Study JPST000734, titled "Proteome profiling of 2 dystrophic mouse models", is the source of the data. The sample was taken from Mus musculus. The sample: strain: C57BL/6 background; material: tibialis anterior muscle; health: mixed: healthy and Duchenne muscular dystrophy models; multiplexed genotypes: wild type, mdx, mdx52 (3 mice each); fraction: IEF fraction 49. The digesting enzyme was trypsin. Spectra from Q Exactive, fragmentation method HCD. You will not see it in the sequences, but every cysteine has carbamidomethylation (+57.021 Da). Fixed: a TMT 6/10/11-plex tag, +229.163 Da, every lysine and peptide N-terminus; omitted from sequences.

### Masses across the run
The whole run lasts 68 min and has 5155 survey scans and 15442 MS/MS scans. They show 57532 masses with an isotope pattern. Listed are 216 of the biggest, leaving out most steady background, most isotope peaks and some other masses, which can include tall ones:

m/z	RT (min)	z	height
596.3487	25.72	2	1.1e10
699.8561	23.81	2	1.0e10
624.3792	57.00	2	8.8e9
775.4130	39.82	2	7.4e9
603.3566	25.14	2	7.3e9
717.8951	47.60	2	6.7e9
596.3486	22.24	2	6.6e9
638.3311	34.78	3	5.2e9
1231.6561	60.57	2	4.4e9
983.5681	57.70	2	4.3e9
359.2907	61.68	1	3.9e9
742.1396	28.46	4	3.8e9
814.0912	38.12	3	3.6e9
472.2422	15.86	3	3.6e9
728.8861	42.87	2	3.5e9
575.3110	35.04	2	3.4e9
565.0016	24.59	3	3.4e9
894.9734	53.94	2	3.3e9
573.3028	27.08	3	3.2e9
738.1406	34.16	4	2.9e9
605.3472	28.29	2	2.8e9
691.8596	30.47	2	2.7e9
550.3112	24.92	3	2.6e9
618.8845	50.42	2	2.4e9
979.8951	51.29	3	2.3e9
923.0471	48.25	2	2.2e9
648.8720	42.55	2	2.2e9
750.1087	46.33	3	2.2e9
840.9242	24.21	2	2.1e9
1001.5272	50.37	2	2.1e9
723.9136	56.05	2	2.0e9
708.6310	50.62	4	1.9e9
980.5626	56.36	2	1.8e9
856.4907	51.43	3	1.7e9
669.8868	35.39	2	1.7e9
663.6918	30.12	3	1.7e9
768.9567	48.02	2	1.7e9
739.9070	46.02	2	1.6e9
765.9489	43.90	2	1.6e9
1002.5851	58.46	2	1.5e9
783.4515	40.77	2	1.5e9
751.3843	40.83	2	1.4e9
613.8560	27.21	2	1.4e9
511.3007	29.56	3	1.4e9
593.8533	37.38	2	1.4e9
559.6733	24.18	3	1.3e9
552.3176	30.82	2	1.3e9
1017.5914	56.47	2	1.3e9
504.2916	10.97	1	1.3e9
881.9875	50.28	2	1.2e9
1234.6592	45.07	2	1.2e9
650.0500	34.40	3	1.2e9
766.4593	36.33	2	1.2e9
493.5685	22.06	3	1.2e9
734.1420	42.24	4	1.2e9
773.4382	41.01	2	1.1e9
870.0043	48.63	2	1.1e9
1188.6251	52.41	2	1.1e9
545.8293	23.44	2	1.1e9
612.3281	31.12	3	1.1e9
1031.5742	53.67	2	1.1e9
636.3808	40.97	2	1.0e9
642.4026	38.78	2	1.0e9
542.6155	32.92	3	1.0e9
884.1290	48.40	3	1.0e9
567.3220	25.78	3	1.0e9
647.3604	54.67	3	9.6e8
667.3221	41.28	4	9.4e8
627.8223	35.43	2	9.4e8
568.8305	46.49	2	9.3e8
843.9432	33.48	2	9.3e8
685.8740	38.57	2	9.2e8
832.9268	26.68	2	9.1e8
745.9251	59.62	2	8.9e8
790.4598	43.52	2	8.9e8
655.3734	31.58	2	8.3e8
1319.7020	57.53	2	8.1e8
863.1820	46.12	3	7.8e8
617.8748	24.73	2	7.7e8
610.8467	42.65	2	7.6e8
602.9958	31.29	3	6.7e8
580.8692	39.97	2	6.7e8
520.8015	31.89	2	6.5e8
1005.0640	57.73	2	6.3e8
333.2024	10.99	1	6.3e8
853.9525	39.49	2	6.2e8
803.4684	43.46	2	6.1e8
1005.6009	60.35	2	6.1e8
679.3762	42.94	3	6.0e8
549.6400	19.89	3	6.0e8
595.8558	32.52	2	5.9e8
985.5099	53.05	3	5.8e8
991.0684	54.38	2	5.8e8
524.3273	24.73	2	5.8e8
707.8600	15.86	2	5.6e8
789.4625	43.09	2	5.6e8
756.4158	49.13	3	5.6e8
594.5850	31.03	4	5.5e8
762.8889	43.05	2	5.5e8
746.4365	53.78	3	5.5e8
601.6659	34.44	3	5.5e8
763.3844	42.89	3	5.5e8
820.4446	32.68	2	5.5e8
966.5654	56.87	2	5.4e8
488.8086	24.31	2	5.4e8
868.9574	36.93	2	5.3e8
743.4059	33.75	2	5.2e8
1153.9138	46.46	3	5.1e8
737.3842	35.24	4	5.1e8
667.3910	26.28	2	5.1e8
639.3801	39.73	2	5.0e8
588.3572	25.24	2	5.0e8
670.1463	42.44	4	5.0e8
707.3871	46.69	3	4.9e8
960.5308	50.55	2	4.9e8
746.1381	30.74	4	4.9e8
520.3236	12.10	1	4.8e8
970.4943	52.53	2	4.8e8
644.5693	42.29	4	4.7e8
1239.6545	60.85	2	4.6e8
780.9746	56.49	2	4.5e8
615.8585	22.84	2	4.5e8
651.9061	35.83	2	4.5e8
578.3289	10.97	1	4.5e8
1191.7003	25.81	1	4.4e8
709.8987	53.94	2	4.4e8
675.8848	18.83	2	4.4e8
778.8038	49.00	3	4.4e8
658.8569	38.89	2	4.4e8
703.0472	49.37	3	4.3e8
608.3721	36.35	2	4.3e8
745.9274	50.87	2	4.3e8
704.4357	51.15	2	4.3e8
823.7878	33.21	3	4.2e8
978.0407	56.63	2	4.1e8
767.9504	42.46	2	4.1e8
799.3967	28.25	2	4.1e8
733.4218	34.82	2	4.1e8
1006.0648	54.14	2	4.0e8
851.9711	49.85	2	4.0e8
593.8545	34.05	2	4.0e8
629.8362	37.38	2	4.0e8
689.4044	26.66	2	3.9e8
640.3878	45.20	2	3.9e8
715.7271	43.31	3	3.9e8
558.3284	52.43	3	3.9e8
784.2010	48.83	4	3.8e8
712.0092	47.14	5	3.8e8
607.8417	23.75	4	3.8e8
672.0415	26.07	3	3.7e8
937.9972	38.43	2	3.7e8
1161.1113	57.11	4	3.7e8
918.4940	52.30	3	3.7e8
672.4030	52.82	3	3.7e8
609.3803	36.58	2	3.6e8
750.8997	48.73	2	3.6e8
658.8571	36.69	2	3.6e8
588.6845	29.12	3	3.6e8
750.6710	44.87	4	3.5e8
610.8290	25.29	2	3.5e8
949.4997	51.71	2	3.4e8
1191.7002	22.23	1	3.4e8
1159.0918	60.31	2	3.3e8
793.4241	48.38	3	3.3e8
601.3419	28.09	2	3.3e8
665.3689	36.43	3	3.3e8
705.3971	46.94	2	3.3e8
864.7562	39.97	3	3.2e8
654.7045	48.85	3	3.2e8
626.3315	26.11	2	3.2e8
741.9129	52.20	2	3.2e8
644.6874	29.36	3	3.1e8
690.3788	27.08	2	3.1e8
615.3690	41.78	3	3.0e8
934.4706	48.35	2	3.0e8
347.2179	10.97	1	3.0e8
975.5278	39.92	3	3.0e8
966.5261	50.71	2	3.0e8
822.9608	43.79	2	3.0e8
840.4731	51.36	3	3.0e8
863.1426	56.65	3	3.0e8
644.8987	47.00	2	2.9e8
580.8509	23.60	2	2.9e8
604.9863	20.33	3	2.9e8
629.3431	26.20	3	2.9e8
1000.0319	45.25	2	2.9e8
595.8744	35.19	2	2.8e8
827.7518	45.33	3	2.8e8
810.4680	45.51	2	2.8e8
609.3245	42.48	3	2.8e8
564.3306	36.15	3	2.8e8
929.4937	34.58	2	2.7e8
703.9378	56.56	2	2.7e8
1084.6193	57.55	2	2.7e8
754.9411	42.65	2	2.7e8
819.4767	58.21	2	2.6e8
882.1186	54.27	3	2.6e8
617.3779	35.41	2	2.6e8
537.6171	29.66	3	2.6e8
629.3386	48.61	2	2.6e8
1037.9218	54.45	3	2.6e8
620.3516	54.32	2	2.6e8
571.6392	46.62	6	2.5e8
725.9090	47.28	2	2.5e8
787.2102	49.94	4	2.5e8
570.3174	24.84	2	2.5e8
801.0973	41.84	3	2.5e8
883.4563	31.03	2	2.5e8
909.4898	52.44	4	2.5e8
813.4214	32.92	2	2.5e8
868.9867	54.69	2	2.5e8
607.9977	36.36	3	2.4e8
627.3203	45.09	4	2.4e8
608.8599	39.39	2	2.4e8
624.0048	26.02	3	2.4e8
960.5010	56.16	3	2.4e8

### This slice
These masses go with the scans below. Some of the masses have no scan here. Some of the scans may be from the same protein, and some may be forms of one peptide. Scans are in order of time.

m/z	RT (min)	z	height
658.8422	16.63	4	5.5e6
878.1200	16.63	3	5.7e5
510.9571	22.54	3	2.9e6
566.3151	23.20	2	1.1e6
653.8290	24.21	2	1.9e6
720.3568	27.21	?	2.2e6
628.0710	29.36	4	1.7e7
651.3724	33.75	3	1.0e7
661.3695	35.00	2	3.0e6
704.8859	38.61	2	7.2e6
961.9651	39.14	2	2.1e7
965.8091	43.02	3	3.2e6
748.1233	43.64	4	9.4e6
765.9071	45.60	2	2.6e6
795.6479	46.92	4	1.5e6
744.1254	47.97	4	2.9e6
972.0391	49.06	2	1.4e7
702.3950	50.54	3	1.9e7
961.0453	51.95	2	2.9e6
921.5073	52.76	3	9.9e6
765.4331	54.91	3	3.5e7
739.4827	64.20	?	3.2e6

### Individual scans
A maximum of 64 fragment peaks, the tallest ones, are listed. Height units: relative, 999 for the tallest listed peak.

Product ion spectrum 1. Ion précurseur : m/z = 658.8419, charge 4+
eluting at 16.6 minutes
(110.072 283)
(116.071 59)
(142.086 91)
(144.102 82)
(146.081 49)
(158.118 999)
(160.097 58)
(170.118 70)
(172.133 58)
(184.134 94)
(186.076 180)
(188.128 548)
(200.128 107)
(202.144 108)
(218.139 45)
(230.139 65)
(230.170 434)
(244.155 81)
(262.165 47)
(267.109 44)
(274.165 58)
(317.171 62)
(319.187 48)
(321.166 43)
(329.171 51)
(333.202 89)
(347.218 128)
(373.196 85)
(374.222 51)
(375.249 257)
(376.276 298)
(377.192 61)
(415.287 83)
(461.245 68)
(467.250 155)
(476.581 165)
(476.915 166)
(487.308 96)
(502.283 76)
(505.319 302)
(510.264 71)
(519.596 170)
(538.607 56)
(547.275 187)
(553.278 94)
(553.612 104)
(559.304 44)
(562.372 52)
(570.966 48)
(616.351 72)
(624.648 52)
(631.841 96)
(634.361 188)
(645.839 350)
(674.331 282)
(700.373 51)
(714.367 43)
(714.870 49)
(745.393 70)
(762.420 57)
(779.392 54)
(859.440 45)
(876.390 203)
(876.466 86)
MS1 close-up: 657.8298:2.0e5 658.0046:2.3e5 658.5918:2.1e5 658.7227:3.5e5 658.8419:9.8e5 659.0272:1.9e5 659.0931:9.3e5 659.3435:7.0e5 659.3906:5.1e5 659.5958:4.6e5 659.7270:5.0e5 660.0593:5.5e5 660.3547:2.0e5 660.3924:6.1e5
Best candidate: GSQGDSDGKHETVNQEEK
Probability correct: 0.99
Protein: Ephrin-B1 (Efnb1, P52795)
What each peak is: H immonium = 110.072, whole tag = 230.170, y2-H2O++ = 244.155, b2 = 374.222, y1 = 376.276, b10+++ = 476.581, b10+++ iso1 = 476.915, y2-H2O = 487.308, b3 = 502.283, y2 = 505.319, b11+++ = 519.596, b12+++ = 553.278, b12+++ iso1 = 553.612, b4 = 559.304, y3-H2O = 616.351, y3 = 634.361, b9++ = 645.839, b5 = 674.331, b10++ = 714.367, b10++ iso1 = 714.870, y4-NH3 = 745.393, y4 = 762.420, y5-NH3 = 859.440, b7 = 876.390, y5 = 876.466

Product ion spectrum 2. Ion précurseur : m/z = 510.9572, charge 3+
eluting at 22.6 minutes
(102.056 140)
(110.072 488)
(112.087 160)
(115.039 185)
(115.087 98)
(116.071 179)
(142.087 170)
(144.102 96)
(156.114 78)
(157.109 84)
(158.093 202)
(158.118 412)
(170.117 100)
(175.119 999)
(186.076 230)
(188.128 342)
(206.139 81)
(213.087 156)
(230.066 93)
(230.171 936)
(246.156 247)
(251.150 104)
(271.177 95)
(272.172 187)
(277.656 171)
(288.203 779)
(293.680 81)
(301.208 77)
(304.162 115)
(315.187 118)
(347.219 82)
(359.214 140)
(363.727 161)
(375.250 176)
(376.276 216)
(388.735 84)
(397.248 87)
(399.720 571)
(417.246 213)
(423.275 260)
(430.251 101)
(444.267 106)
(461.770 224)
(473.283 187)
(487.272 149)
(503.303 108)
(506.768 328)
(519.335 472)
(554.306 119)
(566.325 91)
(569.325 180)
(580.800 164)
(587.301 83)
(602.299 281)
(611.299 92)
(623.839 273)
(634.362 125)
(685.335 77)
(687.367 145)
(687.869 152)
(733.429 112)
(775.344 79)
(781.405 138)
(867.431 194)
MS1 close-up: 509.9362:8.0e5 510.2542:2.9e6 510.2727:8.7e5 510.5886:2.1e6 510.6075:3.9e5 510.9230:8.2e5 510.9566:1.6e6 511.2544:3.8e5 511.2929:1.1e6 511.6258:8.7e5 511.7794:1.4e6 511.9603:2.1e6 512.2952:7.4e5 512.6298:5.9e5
Best candidate: AERPDVDE[Methyl]K
Probability correct: 0.90
Protein: Cytoplasmic dynein 1 heavy chain 1 (Dync1h1, Q9JHU4)
What each peak is: E immonium = 102.056, R-NH3 immonium = 112.087, whole tag = 230.171, b3++ = 293.680, b1 = 301.208, y1 = 376.276, b5++ = 399.720, b2 = 430.251, b7++ = 506.768, y2 = 519.335, b3-NH3 = 569.325, y3 = 634.362, y4 = 733.429, b5-NH3 = 781.405

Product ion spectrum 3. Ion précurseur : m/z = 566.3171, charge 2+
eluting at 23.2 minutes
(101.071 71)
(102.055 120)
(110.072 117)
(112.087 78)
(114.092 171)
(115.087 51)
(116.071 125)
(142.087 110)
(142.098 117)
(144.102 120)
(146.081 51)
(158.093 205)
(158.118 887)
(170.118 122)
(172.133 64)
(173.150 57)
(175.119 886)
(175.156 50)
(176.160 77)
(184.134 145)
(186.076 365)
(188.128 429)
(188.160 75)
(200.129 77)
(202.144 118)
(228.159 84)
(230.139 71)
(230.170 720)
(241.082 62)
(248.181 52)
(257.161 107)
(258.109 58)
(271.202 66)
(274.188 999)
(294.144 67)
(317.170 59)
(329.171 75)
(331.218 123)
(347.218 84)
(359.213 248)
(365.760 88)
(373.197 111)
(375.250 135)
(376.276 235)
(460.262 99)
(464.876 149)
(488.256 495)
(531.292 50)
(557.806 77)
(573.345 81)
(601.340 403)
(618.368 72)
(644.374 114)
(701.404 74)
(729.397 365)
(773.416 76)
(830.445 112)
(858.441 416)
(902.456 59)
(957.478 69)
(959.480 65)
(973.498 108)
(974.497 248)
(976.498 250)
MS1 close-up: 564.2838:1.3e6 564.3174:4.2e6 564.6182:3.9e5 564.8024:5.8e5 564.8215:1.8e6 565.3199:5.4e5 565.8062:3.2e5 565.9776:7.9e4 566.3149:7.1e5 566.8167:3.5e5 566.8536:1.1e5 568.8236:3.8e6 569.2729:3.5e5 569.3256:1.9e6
Best candidate: EEIQEVR
Probability correct: 0.90
Alternative assignments: EELQEVR, 0.05
The sequence fits with Ile and with Leu.
Protein: Pyruvate dehydrogenase E1 component subunit alpha, somatic form, mitochondrial (Pdha1, P35486) (or a close relative)
What each peak is for the first candidate: Q immonium = 101.071, E immonium = 102.055, R-NH3 immonium = 112.087, y1-NH3 = 158.093, y1 = 175.119, whole tag = 230.170, y2-NH3 = 257.161, int. QE = 258.109, y2 = 274.188, a1 = 331.218, b1 = 359.213, a2 = 460.262, b2 = 488.256, y4 = 531.292, parent-NH3++ = 557.806, a3 = 573.345, b3 = 601.340, y5 = 644.374, a4 = 701.404, b4 = 729.397, y6 = 773.416, a5 = 830.445, b5 = 858.441

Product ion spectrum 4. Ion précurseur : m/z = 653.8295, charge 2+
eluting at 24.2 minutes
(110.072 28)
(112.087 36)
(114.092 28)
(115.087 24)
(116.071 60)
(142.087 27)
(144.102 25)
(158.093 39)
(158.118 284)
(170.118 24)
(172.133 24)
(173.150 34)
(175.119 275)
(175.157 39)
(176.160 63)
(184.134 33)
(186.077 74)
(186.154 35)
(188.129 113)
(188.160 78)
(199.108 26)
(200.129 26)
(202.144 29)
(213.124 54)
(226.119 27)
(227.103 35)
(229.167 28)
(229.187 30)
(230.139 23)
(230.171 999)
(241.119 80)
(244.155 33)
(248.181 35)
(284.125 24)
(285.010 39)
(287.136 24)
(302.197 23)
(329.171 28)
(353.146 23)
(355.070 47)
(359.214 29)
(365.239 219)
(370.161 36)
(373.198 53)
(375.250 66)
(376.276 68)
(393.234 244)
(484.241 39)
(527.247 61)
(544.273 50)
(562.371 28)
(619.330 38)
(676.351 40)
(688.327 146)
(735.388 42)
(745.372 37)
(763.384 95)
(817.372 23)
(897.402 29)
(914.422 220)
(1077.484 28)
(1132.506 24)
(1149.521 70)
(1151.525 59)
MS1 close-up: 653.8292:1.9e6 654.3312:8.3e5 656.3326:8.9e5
Best candidate: YPEGSPE[Methyl]ER
Probability correct: 0.80
Alternative assignments: YPEGSPEE[Methyl]R, 0.10
Localization is not certain.
Protein: Protein-glutamine gamma-glutamyltransferase 2 (Tgm2, P21981)
What each peak is for the first candidate: R-NH3 immonium = 112.087, y1-NH3 = 158.093, y1 = 175.119, whole tag = 230.171, int. PEG = 284.125, y2-NH3 = 287.136, a1 = 365.239, int. PE[Methyl]E = 370.161, b1 = 393.234, y4-NH3 = 527.247, y4 = 544.273, b3 = 619.330, b4 = 676.351, y6 = 688.327, a5 = 735.388, b5-H2O = 745.372, b5 = 763.384, y7 = 817.372, y8-NH3 = 897.402, y8 = 914.422

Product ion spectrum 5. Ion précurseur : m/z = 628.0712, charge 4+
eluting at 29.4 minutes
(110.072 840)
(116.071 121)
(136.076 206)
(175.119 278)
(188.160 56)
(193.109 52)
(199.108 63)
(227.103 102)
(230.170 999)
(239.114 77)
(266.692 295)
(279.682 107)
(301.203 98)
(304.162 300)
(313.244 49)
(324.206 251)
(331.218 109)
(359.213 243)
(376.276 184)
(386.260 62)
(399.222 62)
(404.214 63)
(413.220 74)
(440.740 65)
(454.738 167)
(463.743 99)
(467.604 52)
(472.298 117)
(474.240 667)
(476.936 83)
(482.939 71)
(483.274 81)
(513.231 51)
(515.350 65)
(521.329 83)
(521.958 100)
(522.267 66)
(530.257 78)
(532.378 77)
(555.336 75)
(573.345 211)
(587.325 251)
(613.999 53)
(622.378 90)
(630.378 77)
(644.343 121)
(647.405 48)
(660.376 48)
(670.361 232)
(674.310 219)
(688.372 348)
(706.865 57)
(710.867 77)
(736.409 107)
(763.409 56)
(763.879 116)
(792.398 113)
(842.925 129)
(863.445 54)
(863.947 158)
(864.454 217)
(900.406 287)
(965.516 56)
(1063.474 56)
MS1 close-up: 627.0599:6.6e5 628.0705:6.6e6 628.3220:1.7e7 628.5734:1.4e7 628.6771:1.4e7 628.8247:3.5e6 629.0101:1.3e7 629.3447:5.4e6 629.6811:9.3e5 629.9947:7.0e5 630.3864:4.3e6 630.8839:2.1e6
Best candidate: EDITHTYKYPEGSPEER
Probability correct: 0.99
Protein: Protein-glutamine gamma-glutamyltransferase 2 (Tgm2, P21981)
What each peak is: H immonium = 110.072, Y immonium = 136.076, y1 = 175.119, int. PE-CO = 199.108, int. PE = 227.103, whole tag = 230.170, int. TH = 239.114, y2 = 304.162, a1 = 331.218, b1 = 359.213, b5-H2O++ = 404.214, b5++ = 413.220, b6-H2O++ = 454.738, b6++ = 463.743, b2 = 474.240, b8+++ = 482.939, b8+++ iso1 = 483.274, y4-NH3 = 513.231, int. YK = 521.329, y4 = 530.257, b3 = 587.325, int. TYK = 622.378, a4 = 660.376, b4-H2O = 670.361, y6 = 674.310, b4 = 688.372, y10++ = 710.867, y11++ = 792.398, y12++ = 842.925, y8 = 900.406, y9 = 1063.474

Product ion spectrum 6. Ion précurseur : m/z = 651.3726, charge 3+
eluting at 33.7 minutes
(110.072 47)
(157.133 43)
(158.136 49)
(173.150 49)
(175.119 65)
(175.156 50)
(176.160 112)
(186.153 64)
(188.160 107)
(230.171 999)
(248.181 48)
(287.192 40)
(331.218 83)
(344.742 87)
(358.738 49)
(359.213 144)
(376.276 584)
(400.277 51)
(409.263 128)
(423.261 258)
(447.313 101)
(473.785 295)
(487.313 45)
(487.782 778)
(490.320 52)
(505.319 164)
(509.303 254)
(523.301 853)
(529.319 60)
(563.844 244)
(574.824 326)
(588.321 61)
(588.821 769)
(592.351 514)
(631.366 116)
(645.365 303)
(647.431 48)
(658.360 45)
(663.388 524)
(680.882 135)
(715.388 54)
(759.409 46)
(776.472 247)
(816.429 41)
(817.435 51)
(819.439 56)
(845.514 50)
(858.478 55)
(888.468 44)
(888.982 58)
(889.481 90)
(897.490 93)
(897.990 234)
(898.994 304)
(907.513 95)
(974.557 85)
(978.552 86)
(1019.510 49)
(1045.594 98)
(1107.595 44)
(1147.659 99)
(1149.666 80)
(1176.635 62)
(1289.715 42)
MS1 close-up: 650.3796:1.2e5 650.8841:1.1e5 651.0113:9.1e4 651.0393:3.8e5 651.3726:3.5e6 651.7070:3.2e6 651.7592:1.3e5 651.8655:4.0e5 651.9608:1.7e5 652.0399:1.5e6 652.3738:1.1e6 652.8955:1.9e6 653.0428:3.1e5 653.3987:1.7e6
Best candidate: EKEEAMLASEK
Probability correct: 0.99
Protein: Smoothelin-like protein 1 (Smtnl1, Q99LM3)
What each peak is: whole tag = 230.171, a1 = 331.218, b2++ = 358.738, b1 = 359.213, y1 = 376.276, b3++ = 423.261, y2-H2O = 487.313, b4++ = 487.782, y2 = 505.319, b5++ = 523.301, b6++ = 588.821, y3 = 592.351, b7++ = 645.365, y4 = 663.388, b8++ = 680.882, b9-H2O++ = 715.388, y5 = 776.472, b3 = 845.514, y6 = 907.513, b4 = 974.557, y7 = 978.552, b5 = 1045.594, y8 = 1107.595, b6 = 1176.635, b7 = 1289.715

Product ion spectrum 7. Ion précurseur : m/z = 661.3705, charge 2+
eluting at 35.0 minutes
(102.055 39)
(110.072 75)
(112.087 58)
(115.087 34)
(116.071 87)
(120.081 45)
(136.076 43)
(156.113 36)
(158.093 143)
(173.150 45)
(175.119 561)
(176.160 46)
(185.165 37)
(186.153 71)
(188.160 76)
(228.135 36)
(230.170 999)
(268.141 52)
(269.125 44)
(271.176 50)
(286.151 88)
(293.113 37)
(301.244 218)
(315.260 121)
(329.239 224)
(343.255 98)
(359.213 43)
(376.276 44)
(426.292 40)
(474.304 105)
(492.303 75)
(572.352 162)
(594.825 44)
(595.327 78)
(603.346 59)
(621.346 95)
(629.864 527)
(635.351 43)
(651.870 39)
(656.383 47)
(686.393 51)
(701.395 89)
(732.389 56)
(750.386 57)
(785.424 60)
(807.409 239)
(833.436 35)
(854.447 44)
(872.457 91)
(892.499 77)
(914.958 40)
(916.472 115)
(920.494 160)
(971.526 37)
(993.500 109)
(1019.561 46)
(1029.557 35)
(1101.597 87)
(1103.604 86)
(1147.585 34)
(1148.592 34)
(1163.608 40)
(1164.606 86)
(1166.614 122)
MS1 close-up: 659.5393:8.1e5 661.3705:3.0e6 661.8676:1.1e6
Best candidate: VYEEGLVQR
Probability correct: 0.99
Protein: Tyrosine-protein phosphatase non-receptor type 3 (Ptpn3, A2ALK8)
What each peak is: E immonium = 102.055, R-NH3 immonium = 112.087, Y immonium = 136.076, y1-NH3 = 158.093, y1 = 175.119, whole tag = 230.170, y2-NH3 = 286.151, a1 = 301.244, b1 = 329.239, b2 = 492.303, y5 = 572.352, b3 = 621.346, y6 = 701.395, b4 = 750.386, b5 = 807.409, a6 = 892.499, b6 = 920.494, y8 = 993.500, b7 = 1019.561

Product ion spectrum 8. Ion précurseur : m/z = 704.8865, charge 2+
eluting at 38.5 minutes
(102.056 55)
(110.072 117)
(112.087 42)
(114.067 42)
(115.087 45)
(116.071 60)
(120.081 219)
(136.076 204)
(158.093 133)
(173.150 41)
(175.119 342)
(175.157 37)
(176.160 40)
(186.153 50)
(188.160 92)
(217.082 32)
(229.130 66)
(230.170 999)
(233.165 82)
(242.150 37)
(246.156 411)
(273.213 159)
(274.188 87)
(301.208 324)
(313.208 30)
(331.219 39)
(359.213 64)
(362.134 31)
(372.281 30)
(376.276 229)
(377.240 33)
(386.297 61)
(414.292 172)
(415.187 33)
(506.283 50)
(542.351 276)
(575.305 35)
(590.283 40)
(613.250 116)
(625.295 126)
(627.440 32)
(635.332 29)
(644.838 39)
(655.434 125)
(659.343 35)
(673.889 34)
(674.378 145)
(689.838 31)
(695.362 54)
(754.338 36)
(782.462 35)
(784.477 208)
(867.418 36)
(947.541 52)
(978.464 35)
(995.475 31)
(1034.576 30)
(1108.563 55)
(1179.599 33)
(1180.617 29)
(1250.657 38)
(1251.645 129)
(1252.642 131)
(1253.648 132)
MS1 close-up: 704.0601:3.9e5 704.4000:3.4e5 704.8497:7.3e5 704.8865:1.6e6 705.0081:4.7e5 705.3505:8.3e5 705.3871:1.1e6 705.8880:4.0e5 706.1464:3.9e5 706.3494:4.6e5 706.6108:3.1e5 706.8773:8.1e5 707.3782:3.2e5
Best candidate: AIQLEYSEAR
Probability correct: 0.99
Protein: 26S proteasome non-ATPase regulatory subunit 3 (Psmd3, P14685)
What each peak is: E immonium = 102.056, R-NH3 immonium = 112.087, Y immonium = 136.076, y1-NH3 = 158.093, y1 = 175.119, int. SE = 217.082, y2-NH3 = 229.130, whole tag = 230.170, int. IQ = 242.150, y2 = 246.156, a1 = 273.213, b1 = 301.208, a2 = 386.297, b2 = 414.292, b3 = 542.351, y5 = 625.295, a4 = 627.440, b4 = 655.434, y6 = 754.338, b5 = 784.477, y7 = 867.418, b6 = 947.541, y8 = 995.475, b7 = 1034.576, y9 = 1108.563

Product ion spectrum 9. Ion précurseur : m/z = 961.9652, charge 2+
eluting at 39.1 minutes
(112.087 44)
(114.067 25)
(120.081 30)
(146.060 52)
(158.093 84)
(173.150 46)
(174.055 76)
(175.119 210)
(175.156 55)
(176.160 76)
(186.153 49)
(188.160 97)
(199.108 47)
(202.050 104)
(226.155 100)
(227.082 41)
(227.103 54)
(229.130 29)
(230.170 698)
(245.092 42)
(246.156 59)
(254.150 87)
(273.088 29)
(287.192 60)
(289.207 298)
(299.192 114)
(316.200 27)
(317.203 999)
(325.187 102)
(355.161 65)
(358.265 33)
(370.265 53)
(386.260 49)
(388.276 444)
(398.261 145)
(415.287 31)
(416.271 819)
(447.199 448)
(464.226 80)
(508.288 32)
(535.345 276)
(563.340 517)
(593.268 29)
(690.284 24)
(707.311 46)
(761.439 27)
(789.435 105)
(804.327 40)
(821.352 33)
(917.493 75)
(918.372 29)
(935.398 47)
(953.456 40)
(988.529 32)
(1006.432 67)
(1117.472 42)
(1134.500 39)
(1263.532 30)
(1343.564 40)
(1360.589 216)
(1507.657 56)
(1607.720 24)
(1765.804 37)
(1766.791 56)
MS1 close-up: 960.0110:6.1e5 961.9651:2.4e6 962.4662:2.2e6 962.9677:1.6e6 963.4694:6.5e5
Best candidate: SVFPEQANNNEW[Dioxidation]AR
Probability correct: 0.90
Protein: 26S proteasome non-ATPase regulatory subunit 3 (Psmd3, P14685)
What each peak is: R-NH3 immonium = 112.087, F immonium = 120.081, y1-NH3 = 158.093, y1 = 175.119, int. PE-CO = 199.108, int. PE = 227.103, y2-NH3 = 229.130, whole tag = 230.170, y2 = 246.156, a1 = 289.207, b1 = 317.203, int. PEQ = 355.161, a2 = 388.276, b2-H2O = 398.261, b2 = 416.271, y3-NH3 = 447.199, y3 = 464.226, a3 = 535.345, b3 = 563.340, y4 = 593.268, y5-NH3 = 690.284, y5 = 707.311, a5 = 761.439, b5 = 789.435, y6-NH3 = 804.327, y6 = 821.352, b6 = 917.493, y7-NH3 = 918.372, y7 = 935.398, parent-NH3++ = 953.456, b7 = 988.529, y8 = 1006.432, y9-NH3 = 1117.472, y9 = 1134.500, y10 = 1263.532, y11-NH3 = 1343.564, y11 = 1360.589, y12 = 1507.657

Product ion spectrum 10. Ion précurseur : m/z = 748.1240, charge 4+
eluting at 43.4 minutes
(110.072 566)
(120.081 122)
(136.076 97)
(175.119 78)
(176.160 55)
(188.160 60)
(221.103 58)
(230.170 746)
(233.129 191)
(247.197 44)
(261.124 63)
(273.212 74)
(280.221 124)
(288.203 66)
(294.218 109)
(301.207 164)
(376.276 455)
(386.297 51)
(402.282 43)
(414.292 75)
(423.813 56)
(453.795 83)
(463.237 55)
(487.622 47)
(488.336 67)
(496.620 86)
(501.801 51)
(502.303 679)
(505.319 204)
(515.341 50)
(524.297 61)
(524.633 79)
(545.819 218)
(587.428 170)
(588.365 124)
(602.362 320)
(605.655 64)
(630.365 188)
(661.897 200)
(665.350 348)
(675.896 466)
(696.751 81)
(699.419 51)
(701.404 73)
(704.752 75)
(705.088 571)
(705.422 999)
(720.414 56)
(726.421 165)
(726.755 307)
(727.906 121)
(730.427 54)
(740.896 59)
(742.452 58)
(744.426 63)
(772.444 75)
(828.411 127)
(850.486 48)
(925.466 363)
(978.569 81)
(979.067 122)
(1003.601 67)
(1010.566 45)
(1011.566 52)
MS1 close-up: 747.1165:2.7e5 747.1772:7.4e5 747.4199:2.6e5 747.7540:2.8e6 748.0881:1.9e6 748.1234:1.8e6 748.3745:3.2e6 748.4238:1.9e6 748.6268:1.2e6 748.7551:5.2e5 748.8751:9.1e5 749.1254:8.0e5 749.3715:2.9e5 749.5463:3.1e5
Best candidate: KPFGN[Deamidated]SLFHM[Oxidation]EDGEPYCEK
Probability correct: 0.95
Protein: LIM domain-binding protein 3 (Ldb3, Q9JKS4)
What each peak is: H immonium = 110.072, F immonium = 120.081, Y immonium = 136.076, whole tag = 230.170, int. PY-CO = 233.129, int. PY = 261.124, b1++ = 294.218, y1 = 376.276, y5++ = 463.237, b9+++ = 496.620, b5++ = 502.303, y2 = 505.319, b6++ = 545.819, b1 = 587.428, b7++ = 602.362, y3 = 665.350, b8++ = 675.896, b9++ = 744.426, y4 = 828.411, y5 = 925.466, b5 = 1003.601

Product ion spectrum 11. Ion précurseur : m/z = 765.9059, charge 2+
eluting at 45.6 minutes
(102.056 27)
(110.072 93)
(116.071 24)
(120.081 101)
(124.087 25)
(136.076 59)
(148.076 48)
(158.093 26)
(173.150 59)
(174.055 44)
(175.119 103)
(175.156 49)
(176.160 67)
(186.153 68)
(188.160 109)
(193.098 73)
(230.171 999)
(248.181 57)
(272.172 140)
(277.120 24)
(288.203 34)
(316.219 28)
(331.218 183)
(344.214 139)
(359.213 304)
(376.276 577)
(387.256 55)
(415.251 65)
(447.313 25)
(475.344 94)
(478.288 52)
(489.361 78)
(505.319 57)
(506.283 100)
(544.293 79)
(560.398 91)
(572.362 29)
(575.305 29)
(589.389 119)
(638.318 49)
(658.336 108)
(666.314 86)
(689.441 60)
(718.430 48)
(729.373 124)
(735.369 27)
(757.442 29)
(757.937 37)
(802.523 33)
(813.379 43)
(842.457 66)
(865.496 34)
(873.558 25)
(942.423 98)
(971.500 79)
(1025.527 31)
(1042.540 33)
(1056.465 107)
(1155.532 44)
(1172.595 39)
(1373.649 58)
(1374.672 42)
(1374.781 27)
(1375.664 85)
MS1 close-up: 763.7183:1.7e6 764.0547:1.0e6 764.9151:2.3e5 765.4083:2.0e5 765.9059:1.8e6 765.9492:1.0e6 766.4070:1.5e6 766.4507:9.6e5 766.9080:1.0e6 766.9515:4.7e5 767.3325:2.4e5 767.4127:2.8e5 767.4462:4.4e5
Best candidate: EFCFENVK
Probability correct: 0.99
Protein: Type II inositol 1,4,5-trisphosphate 5-phosphatase (Inpp5b, Q8K337)
What each peak is: E immonium = 102.056, F immonium = 120.081, whole tag = 230.171, a1 = 331.218, b1 = 359.213, y1 = 376.276, y2 = 475.344, a2 = 478.288, b2 = 506.283, y3-NH3 = 572.362, y3 = 589.389, a3 = 638.318, b3 = 666.314, y4 = 718.430, b4 = 813.379, y5 = 865.496, b5 = 942.423, y6 = 1025.527, b6 = 1056.465, b7 = 1155.532, y7 = 1172.595
Probable co-eluting peptide: NAENAIEALK [z=2] - b2 = 415.251, y2 = 489.361, b3 = 544.293, y3 = 560.398, b4 = 658.336, y4 = 689.441, b5 = 729.373, y5 = 802.523, b6 = 842.457, y6 = 873.558, b7 = 971.500, b8 = 1042.540

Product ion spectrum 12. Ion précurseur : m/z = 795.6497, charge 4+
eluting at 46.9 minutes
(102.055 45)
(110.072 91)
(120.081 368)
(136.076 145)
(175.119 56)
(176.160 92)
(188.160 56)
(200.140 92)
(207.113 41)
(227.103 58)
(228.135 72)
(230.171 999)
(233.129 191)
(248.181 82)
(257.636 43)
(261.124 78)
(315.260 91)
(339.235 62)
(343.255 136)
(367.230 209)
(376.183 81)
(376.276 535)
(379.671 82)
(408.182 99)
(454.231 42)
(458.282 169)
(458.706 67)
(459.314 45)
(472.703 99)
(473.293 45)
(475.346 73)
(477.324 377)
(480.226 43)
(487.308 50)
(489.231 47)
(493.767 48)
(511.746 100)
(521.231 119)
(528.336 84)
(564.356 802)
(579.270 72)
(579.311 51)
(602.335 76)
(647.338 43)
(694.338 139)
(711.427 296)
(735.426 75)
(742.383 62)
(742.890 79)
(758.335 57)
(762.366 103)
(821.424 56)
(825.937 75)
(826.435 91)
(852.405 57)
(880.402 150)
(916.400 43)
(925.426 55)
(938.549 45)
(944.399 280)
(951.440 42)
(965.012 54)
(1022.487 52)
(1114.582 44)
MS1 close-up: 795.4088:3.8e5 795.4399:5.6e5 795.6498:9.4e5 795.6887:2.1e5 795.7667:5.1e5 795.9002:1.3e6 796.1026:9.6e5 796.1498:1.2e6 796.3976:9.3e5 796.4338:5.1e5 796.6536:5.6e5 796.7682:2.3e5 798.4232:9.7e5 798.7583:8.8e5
Best candidate: HM[Oxidation]EDGEPYCEKDYINLFSTK
Probability correct: 0.99
Protein: LIM domain-binding protein 3 (Ldb3, Q9JKS4)
What each peak is: E immonium = 102.055, H immonium = 110.072, F immonium = 120.081, Y immonium = 136.076, int. IN-CO = 200.140, int. EP = 227.103, int. IN = 228.135, whole tag = 230.171, int. PY-CO = 233.129, b2++ = 257.636, int. PY = 261.124, a1 = 339.235, b1 = 367.230, y1 = 376.276, b4++ = 379.671, b5++ = 408.182, y2-H2O = 459.314, b6++ = 472.703, int. KD = 473.293, y2 = 477.324, int. EK = 487.308, b7++ = 521.231, y3 = 564.356, b3-CH4SO = 579.311, int. EKD = 602.335, int. CEK = 647.338, b4-CH4SO = 694.338, y4 = 711.427, b4 = 758.335, int. CEKD = 762.366, b6-CH4SO = 880.402, a6 = 916.400, y6 = 938.549, b6 = 944.399, int. PYCEKD = 1022.487

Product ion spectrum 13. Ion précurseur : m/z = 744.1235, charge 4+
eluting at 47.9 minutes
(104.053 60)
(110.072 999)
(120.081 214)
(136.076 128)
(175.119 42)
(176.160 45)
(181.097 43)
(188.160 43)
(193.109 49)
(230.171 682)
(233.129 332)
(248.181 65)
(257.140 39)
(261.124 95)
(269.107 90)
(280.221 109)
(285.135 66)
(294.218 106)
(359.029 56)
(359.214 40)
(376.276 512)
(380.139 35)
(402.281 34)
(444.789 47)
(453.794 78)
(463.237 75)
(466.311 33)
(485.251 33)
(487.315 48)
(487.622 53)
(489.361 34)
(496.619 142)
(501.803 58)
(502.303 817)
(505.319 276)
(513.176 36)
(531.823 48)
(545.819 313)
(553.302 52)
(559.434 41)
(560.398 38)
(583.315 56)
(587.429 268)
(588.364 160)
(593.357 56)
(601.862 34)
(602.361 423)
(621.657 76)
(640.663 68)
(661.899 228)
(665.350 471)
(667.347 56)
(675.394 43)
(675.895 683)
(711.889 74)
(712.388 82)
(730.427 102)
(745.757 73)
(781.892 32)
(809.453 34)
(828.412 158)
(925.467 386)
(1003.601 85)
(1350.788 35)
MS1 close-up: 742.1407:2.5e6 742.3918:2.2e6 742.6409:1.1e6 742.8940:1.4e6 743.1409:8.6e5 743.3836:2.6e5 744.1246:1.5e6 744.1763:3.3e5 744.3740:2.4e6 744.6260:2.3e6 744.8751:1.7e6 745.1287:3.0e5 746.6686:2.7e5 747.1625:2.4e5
Compared with scan 10, this peptide measures about 16.00 Da lighter. Shared peaks include scan 10's b8++, b9+++, y1, y2, y3, y4, y5 and y5++.
Best candidate: KPFGN[Deamidated]SLFHMEDGEPYCEK
Probability correct: 0.99
Protein: LIM domain-binding protein 3 (Ldb3, Q9JKS4)
What each peak is: M immonium = 104.053, H immonium = 110.072, F immonium = 120.081, Y immonium = 136.076, whole tag = 230.171, int. PY-CO = 233.129, int. FH-CO = 257.140, int. PY = 261.124, int. HM = 269.107, int. FH = 285.135, b1++ = 294.218, y1 = 376.276, b4++ = 444.789, y5++ = 463.237, int. SLFH = 485.251, b9+++ = 496.619, b5++ = 502.303, y2 = 505.319, int. HMED = 513.176, b6++ = 545.819, a1 = 559.434, b11+++ = 583.315, b1 = 587.429, b7-H2O++ = 593.357, b7++ = 602.361, b12+++ = 621.657, b13+++ = 640.663, y3 = 665.350, b8++ = 675.895, y4 = 828.412, y5 = 925.467, b5 = 1003.601, b8 = 1350.788

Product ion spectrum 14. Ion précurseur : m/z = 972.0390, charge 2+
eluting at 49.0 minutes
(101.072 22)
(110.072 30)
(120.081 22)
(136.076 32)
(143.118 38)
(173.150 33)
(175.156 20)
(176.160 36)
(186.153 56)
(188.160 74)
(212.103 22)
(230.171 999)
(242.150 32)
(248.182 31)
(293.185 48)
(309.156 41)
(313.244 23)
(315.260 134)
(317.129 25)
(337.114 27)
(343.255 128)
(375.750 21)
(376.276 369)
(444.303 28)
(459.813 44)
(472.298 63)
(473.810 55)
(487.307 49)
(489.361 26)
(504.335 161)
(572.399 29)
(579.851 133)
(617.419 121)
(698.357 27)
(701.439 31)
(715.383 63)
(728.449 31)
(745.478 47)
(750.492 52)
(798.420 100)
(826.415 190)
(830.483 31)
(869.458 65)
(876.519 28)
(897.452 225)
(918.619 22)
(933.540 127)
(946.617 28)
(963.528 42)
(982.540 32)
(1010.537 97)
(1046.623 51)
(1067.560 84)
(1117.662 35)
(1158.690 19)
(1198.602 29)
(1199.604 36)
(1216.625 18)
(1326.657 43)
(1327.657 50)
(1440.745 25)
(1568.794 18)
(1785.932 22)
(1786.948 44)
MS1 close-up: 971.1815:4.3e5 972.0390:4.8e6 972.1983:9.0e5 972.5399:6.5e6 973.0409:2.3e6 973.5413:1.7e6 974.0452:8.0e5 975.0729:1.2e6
Best candidate: LAANSDH[Oxidation]LMQIQK
Probability correct: 0.50
Alternative assignments: LAANSDHLM[Oxidation]QIQK, 0.40
Localization is not certain.
Protein: Integrator complex subunit 13 (IntS13, Q8QZV7)
What each peak is for the first candidate: Q immonium = 101.072, H immonium = 110.072, whole tag = 230.171, a1 = 315.260, b1 = 343.255, y1 = 376.276, y2-NH3 = 487.307, y2 = 504.335, y3 = 617.419, y4-NH3 = 728.449, y4 = 745.478, y5 = 876.519, parent-NH3++ = 963.528, b8 = 1067.560, b9 = 1198.602, b9 iso1 = 1199.604, b10 = 1326.657, b10 iso1 = 1327.657, y10-H2O = 1440.745

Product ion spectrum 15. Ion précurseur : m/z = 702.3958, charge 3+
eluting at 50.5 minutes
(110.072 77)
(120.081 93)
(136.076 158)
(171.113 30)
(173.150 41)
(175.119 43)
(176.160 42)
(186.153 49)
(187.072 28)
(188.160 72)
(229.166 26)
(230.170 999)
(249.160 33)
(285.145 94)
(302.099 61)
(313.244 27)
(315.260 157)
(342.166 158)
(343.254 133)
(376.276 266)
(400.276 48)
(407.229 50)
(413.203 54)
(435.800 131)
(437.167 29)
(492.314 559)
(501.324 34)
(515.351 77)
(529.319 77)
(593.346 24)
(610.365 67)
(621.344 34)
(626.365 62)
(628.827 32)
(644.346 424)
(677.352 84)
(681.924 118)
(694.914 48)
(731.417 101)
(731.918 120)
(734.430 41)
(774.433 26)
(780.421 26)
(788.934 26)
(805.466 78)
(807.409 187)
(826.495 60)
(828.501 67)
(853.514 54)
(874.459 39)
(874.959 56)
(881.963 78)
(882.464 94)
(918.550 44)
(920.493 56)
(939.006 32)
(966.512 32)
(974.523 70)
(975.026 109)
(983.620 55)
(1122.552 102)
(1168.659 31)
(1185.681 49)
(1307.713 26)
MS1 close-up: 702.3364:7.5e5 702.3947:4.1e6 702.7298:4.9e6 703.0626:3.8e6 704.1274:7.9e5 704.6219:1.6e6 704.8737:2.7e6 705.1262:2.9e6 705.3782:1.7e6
Best candidate: IGEDYISDLD[Dehydrated]QLRK
Probability correct: 0.85
Protein: Glycogen phosphorylase, muscle form (Pygm, Q9WUB3)
What each peak is: Y immonium = 136.076, int. GE = 187.072, whole tag = 230.170, int. GED = 302.099, a1 = 315.260, b1 = 343.254, y1 = 376.276, b2 = 400.276, y6++ = 492.314, a3 = 501.324, y2-NH3 = 515.351, b3 = 529.319, y8++ = 593.346, b4 = 644.346, y10++ = 731.417, y10++ iso1 = 731.918, y11-NH3++ = 780.421, y11++ = 788.934, b5 = 807.409, y5-NH3 = 853.514, y13++ = 881.963, y13++ iso1 = 882.464, b6 = 920.493, y6 = 983.620, b8 = 1122.552, y8-NH3 = 1168.659, y8 = 1185.681

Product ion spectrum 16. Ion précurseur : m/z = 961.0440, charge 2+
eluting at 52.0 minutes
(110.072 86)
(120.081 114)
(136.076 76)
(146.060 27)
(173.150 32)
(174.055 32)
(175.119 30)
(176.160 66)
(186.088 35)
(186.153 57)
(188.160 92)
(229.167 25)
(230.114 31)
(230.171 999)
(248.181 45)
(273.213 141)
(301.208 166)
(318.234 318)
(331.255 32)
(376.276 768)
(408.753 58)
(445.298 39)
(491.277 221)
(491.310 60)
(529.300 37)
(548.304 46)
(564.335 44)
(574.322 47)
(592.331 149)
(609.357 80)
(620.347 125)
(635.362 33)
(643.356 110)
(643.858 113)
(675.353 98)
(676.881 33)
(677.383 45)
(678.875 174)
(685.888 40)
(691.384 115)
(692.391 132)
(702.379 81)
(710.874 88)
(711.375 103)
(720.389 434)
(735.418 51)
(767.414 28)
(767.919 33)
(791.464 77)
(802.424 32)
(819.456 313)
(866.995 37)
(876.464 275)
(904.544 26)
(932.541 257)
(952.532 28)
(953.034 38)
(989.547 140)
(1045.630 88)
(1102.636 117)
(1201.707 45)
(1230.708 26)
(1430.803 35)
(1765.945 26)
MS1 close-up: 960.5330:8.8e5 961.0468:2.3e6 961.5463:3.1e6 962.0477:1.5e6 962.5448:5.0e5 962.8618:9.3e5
Best candidate: AW[Trp->Kynurenin]TQVLLGQAEDK
Probability correct: 0.90
Protein: Cytoplasmic dynein 1 heavy chain 1 (Dync1h1, Q9JHU4)
What each peak is: int. GQ = 186.088, int. TQ = 230.114, whole tag = 230.171, a1 = 273.213, b1 = 301.208, y1 = 376.276, a3 = 564.335, b3-H2O = 574.322, b3 = 592.331, y3 = 620.347, y4 = 691.384, a4 = 692.391, b4-H2O = 702.379, b4 = 720.389, a5 = 791.464, b5-NH3 = 802.424, b5 = 819.456, y6 = 876.464, a6 = 904.544, b6 = 932.541, parent-NH3++ = 952.532, parent-NH3++ iso1 = 953.034, y7 = 989.547, b7 = 1045.630, y9 = 1201.707, b9 = 1230.708

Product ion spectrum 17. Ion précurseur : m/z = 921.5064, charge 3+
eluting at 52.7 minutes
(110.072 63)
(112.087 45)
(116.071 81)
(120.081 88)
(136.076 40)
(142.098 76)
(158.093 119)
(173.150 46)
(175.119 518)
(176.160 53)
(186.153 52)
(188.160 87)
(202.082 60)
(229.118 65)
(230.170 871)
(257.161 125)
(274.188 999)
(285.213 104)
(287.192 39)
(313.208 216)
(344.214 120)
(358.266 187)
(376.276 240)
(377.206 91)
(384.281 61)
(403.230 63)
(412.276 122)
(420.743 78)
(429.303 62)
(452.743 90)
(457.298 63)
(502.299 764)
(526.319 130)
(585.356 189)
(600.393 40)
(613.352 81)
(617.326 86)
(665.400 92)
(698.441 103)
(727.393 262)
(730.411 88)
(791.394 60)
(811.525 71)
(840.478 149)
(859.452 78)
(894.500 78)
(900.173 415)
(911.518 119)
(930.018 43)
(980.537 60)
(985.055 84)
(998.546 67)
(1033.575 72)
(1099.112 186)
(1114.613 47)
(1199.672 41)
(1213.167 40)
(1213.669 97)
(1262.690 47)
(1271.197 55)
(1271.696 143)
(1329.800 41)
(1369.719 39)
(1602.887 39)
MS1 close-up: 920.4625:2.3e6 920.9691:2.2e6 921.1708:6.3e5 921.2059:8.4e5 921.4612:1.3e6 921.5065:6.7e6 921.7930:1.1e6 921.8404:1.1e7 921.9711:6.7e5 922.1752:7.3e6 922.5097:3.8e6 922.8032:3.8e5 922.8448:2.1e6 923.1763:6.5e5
Best candidate: M[Oxidation]VNSNLASVE[Methyl]ELKEIDVEVR
Probability correct: 0.45
Alternative assignments: M[Oxidation]VNSNLASVEE[Methyl]LKEIDVEVR, 0.45
Localization is not certain.
Protein: Pyruvate dehydrogenase E1 component subunit alpha, somatic form, mitochondrial (Pdha1, P35486)
What each peak is for the first candidate: R-NH3 immonium = 112.087, y1-NH3 = 158.093, y1 = 175.119, whole tag = 230.170, y2-NH3 = 257.161, y2 = 274.188, b1 = 377.206, y3 = 403.230, b2-CH4SO = 412.276, y4 = 502.299, b3-CH4SO = 526.319, int. ELK = 600.393, b4-CH4SO = 613.352, y5 = 617.326, y9++ = 665.400, b5-CH4SO = 727.393, y6 = 730.411, b5 = 791.394, b6-CH4SO = 840.478, y7 = 859.452, y13++ = 894.500, parent-CH4SO+++ = 900.173, b7-CH4SO = 911.518, y14++ = 930.018, b8-CH4SO = 998.546, y9 = 1329.800, b11-CH4SO = 1369.719

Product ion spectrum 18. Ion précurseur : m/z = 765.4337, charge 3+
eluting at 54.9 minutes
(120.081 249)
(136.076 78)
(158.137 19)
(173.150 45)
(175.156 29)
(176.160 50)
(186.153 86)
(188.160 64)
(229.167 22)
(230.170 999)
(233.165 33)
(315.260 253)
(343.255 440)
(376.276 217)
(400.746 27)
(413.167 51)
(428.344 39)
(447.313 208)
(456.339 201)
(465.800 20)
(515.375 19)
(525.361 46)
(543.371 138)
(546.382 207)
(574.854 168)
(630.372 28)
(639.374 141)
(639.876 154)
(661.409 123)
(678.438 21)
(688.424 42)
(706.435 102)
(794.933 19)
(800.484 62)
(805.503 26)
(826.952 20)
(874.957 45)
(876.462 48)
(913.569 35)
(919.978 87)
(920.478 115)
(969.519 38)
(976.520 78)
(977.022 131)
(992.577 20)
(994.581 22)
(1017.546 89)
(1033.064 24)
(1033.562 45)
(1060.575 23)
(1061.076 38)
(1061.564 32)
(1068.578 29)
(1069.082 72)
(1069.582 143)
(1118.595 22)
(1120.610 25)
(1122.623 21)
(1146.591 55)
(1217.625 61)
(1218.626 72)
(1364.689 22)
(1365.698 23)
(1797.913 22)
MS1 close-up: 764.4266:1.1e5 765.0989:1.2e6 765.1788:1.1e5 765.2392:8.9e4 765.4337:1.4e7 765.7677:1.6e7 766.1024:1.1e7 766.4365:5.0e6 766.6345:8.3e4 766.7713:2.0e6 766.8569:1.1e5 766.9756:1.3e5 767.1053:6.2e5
Best candidate: LLSYVD[Dehydrated]DEAFIRDVAK
Probability correct: 0.45
Alternative assignments: LLSYVDD[Dehydrated]EAFIRDVAK, 0.45
Localization is not certain.
Protein: Glycogen phosphorylase, muscle form (Pygm, Q9WUB3)
What each peak is for the first candidate: F immonium = 120.081, Y immonium = 136.076, whole tag = 230.170, a1 = 315.260, b1 = 343.255, y1 = 376.276, y5-NH3++ = 400.746, a2 = 428.344, y2 = 447.313, b2 = 456.339, y6++ = 465.800, a3 = 515.375, b3-H2O = 525.361, b3 = 543.371, y3 = 546.382, y8++ = 574.854, y9-H2O++ = 630.372, y9++ = 639.374, y9++ iso1 = 639.876, y4 = 661.409, a4 = 678.438, b4-H2O = 688.424, b4 = 706.435, y12++ = 794.933, y5-NH3 = 800.484, b5 = 805.503, b13++ = 874.957, y13++ = 876.462, y6-NH3 = 913.569, y14++ = 919.978, y14++ iso1 = 920.478, y15++ = 976.520, y15++ iso1 = 977.022, b7 = 1017.546, a8 = 1118.595, b8 = 1146.591, b9 = 1217.625, b9 iso1 = 1218.626, b10 = 1364.689, b10 iso1 = 1365.698

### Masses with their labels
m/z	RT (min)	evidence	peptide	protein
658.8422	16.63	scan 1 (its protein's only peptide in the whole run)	GSQGDSDGKHETVNQEEK	Efnb1 (rests on one peptide)
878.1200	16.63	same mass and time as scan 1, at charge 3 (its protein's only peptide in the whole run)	GSQGDSDGKHETVNQEEK	Efnb1 (rests on one peptide)
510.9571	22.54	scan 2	AERPDVDE[Methyl]K	Dync1h1
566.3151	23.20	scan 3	EEIQEVR	Pdha1 (or a close relative)
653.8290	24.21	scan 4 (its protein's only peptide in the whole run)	YPEGSPE[Methyl]ER (site uncertain)	Tgm2 (rests on one peptide)
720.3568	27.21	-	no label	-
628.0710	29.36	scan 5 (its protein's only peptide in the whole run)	EDITHTYKYPEGSPEER	Tgm2 (rests on one peptide)
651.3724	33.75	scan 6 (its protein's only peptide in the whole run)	EKEEAMLASEK	Smtnl1 (rests on one peptide)
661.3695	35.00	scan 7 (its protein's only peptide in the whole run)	VYEEGLVQR	Ptpn3 (rests on one peptide)
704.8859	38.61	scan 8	AIQLEYSEAR	Psmd3
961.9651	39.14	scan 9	SVFPEQANNNEW[Dioxidation]AR	Psmd3
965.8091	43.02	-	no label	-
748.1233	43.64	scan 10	KPFGN[Deamidated]SLFHM[Oxidation]EDGEPYCEK	Ldb3
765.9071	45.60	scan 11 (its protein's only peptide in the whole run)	EFCFENVK	Inpp5b (rests on one peptide)
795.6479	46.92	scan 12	HM[Oxidation]EDGEPYCEKDYINLFSTK	Ldb3
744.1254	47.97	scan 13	KPFGN[Deamidated]SLFHMEDGEPYCEK	Ldb3
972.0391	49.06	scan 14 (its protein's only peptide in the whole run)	LAANSDH[Oxidation]LMQIQK (site uncertain)	IntS13 (rests on one peptide)
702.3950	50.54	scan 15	IGEDYISDLD[Dehydrated]QLRK	Pygm
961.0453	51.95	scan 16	AW[Trp->Kynurenin]TQVLLGQAEDK	Dync1h1
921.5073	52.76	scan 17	M[Oxidation]VNSNLASVE[Methyl]ELKEIDVEVR (site uncertain)	Pdha1
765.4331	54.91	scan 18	LLSYVD[Dehydrated]DEAFIRDVAK (site uncertain)	Pygm
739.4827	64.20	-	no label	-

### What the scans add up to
- Scans 2 and 16: 2 peptides of Cytoplasmic dynein 1 heavy chain 1 (Dync1h1, Q9JHU4). These scans cover residues 919-931 and 3717-3725 of its 4644 residues.
- Scans 3 and 17: 2 peptides of Pyruvate dehydrogenase E1 component subunit alpha, somatic form, mitochondrial (Pdha1, P35486). These scans cover residues 305-311 and 324-343 of its 390 residues. 1 of the peptides could also come from a close relative.
- Scans 4 and 5: 2 peptides of Protein-glutamine gamma-glutamyltransferase 2 (Tgm2, P21981). These scans cover residues 437-453 of its 686 residues.
- Scans 8 and 9: 2 peptides of 26S proteasome non-ATPase regulatory subunit 3 (Psmd3, P14685). These scans cover residues 270-283 and 293-302 of its 530 residues.
- Scans 10, 12 and 13: 2 peptides of LIM domain-binding protein 3 (Ldb3, Q9JKS4). These scans cover residues 637-664 of its 723 residues.
- Scans 15 and 18: 2 peptides of Glycogen phosphorylase, muscle form (Pygm, Q9WUB3). These scans cover residues 508-537 of its 842 residues.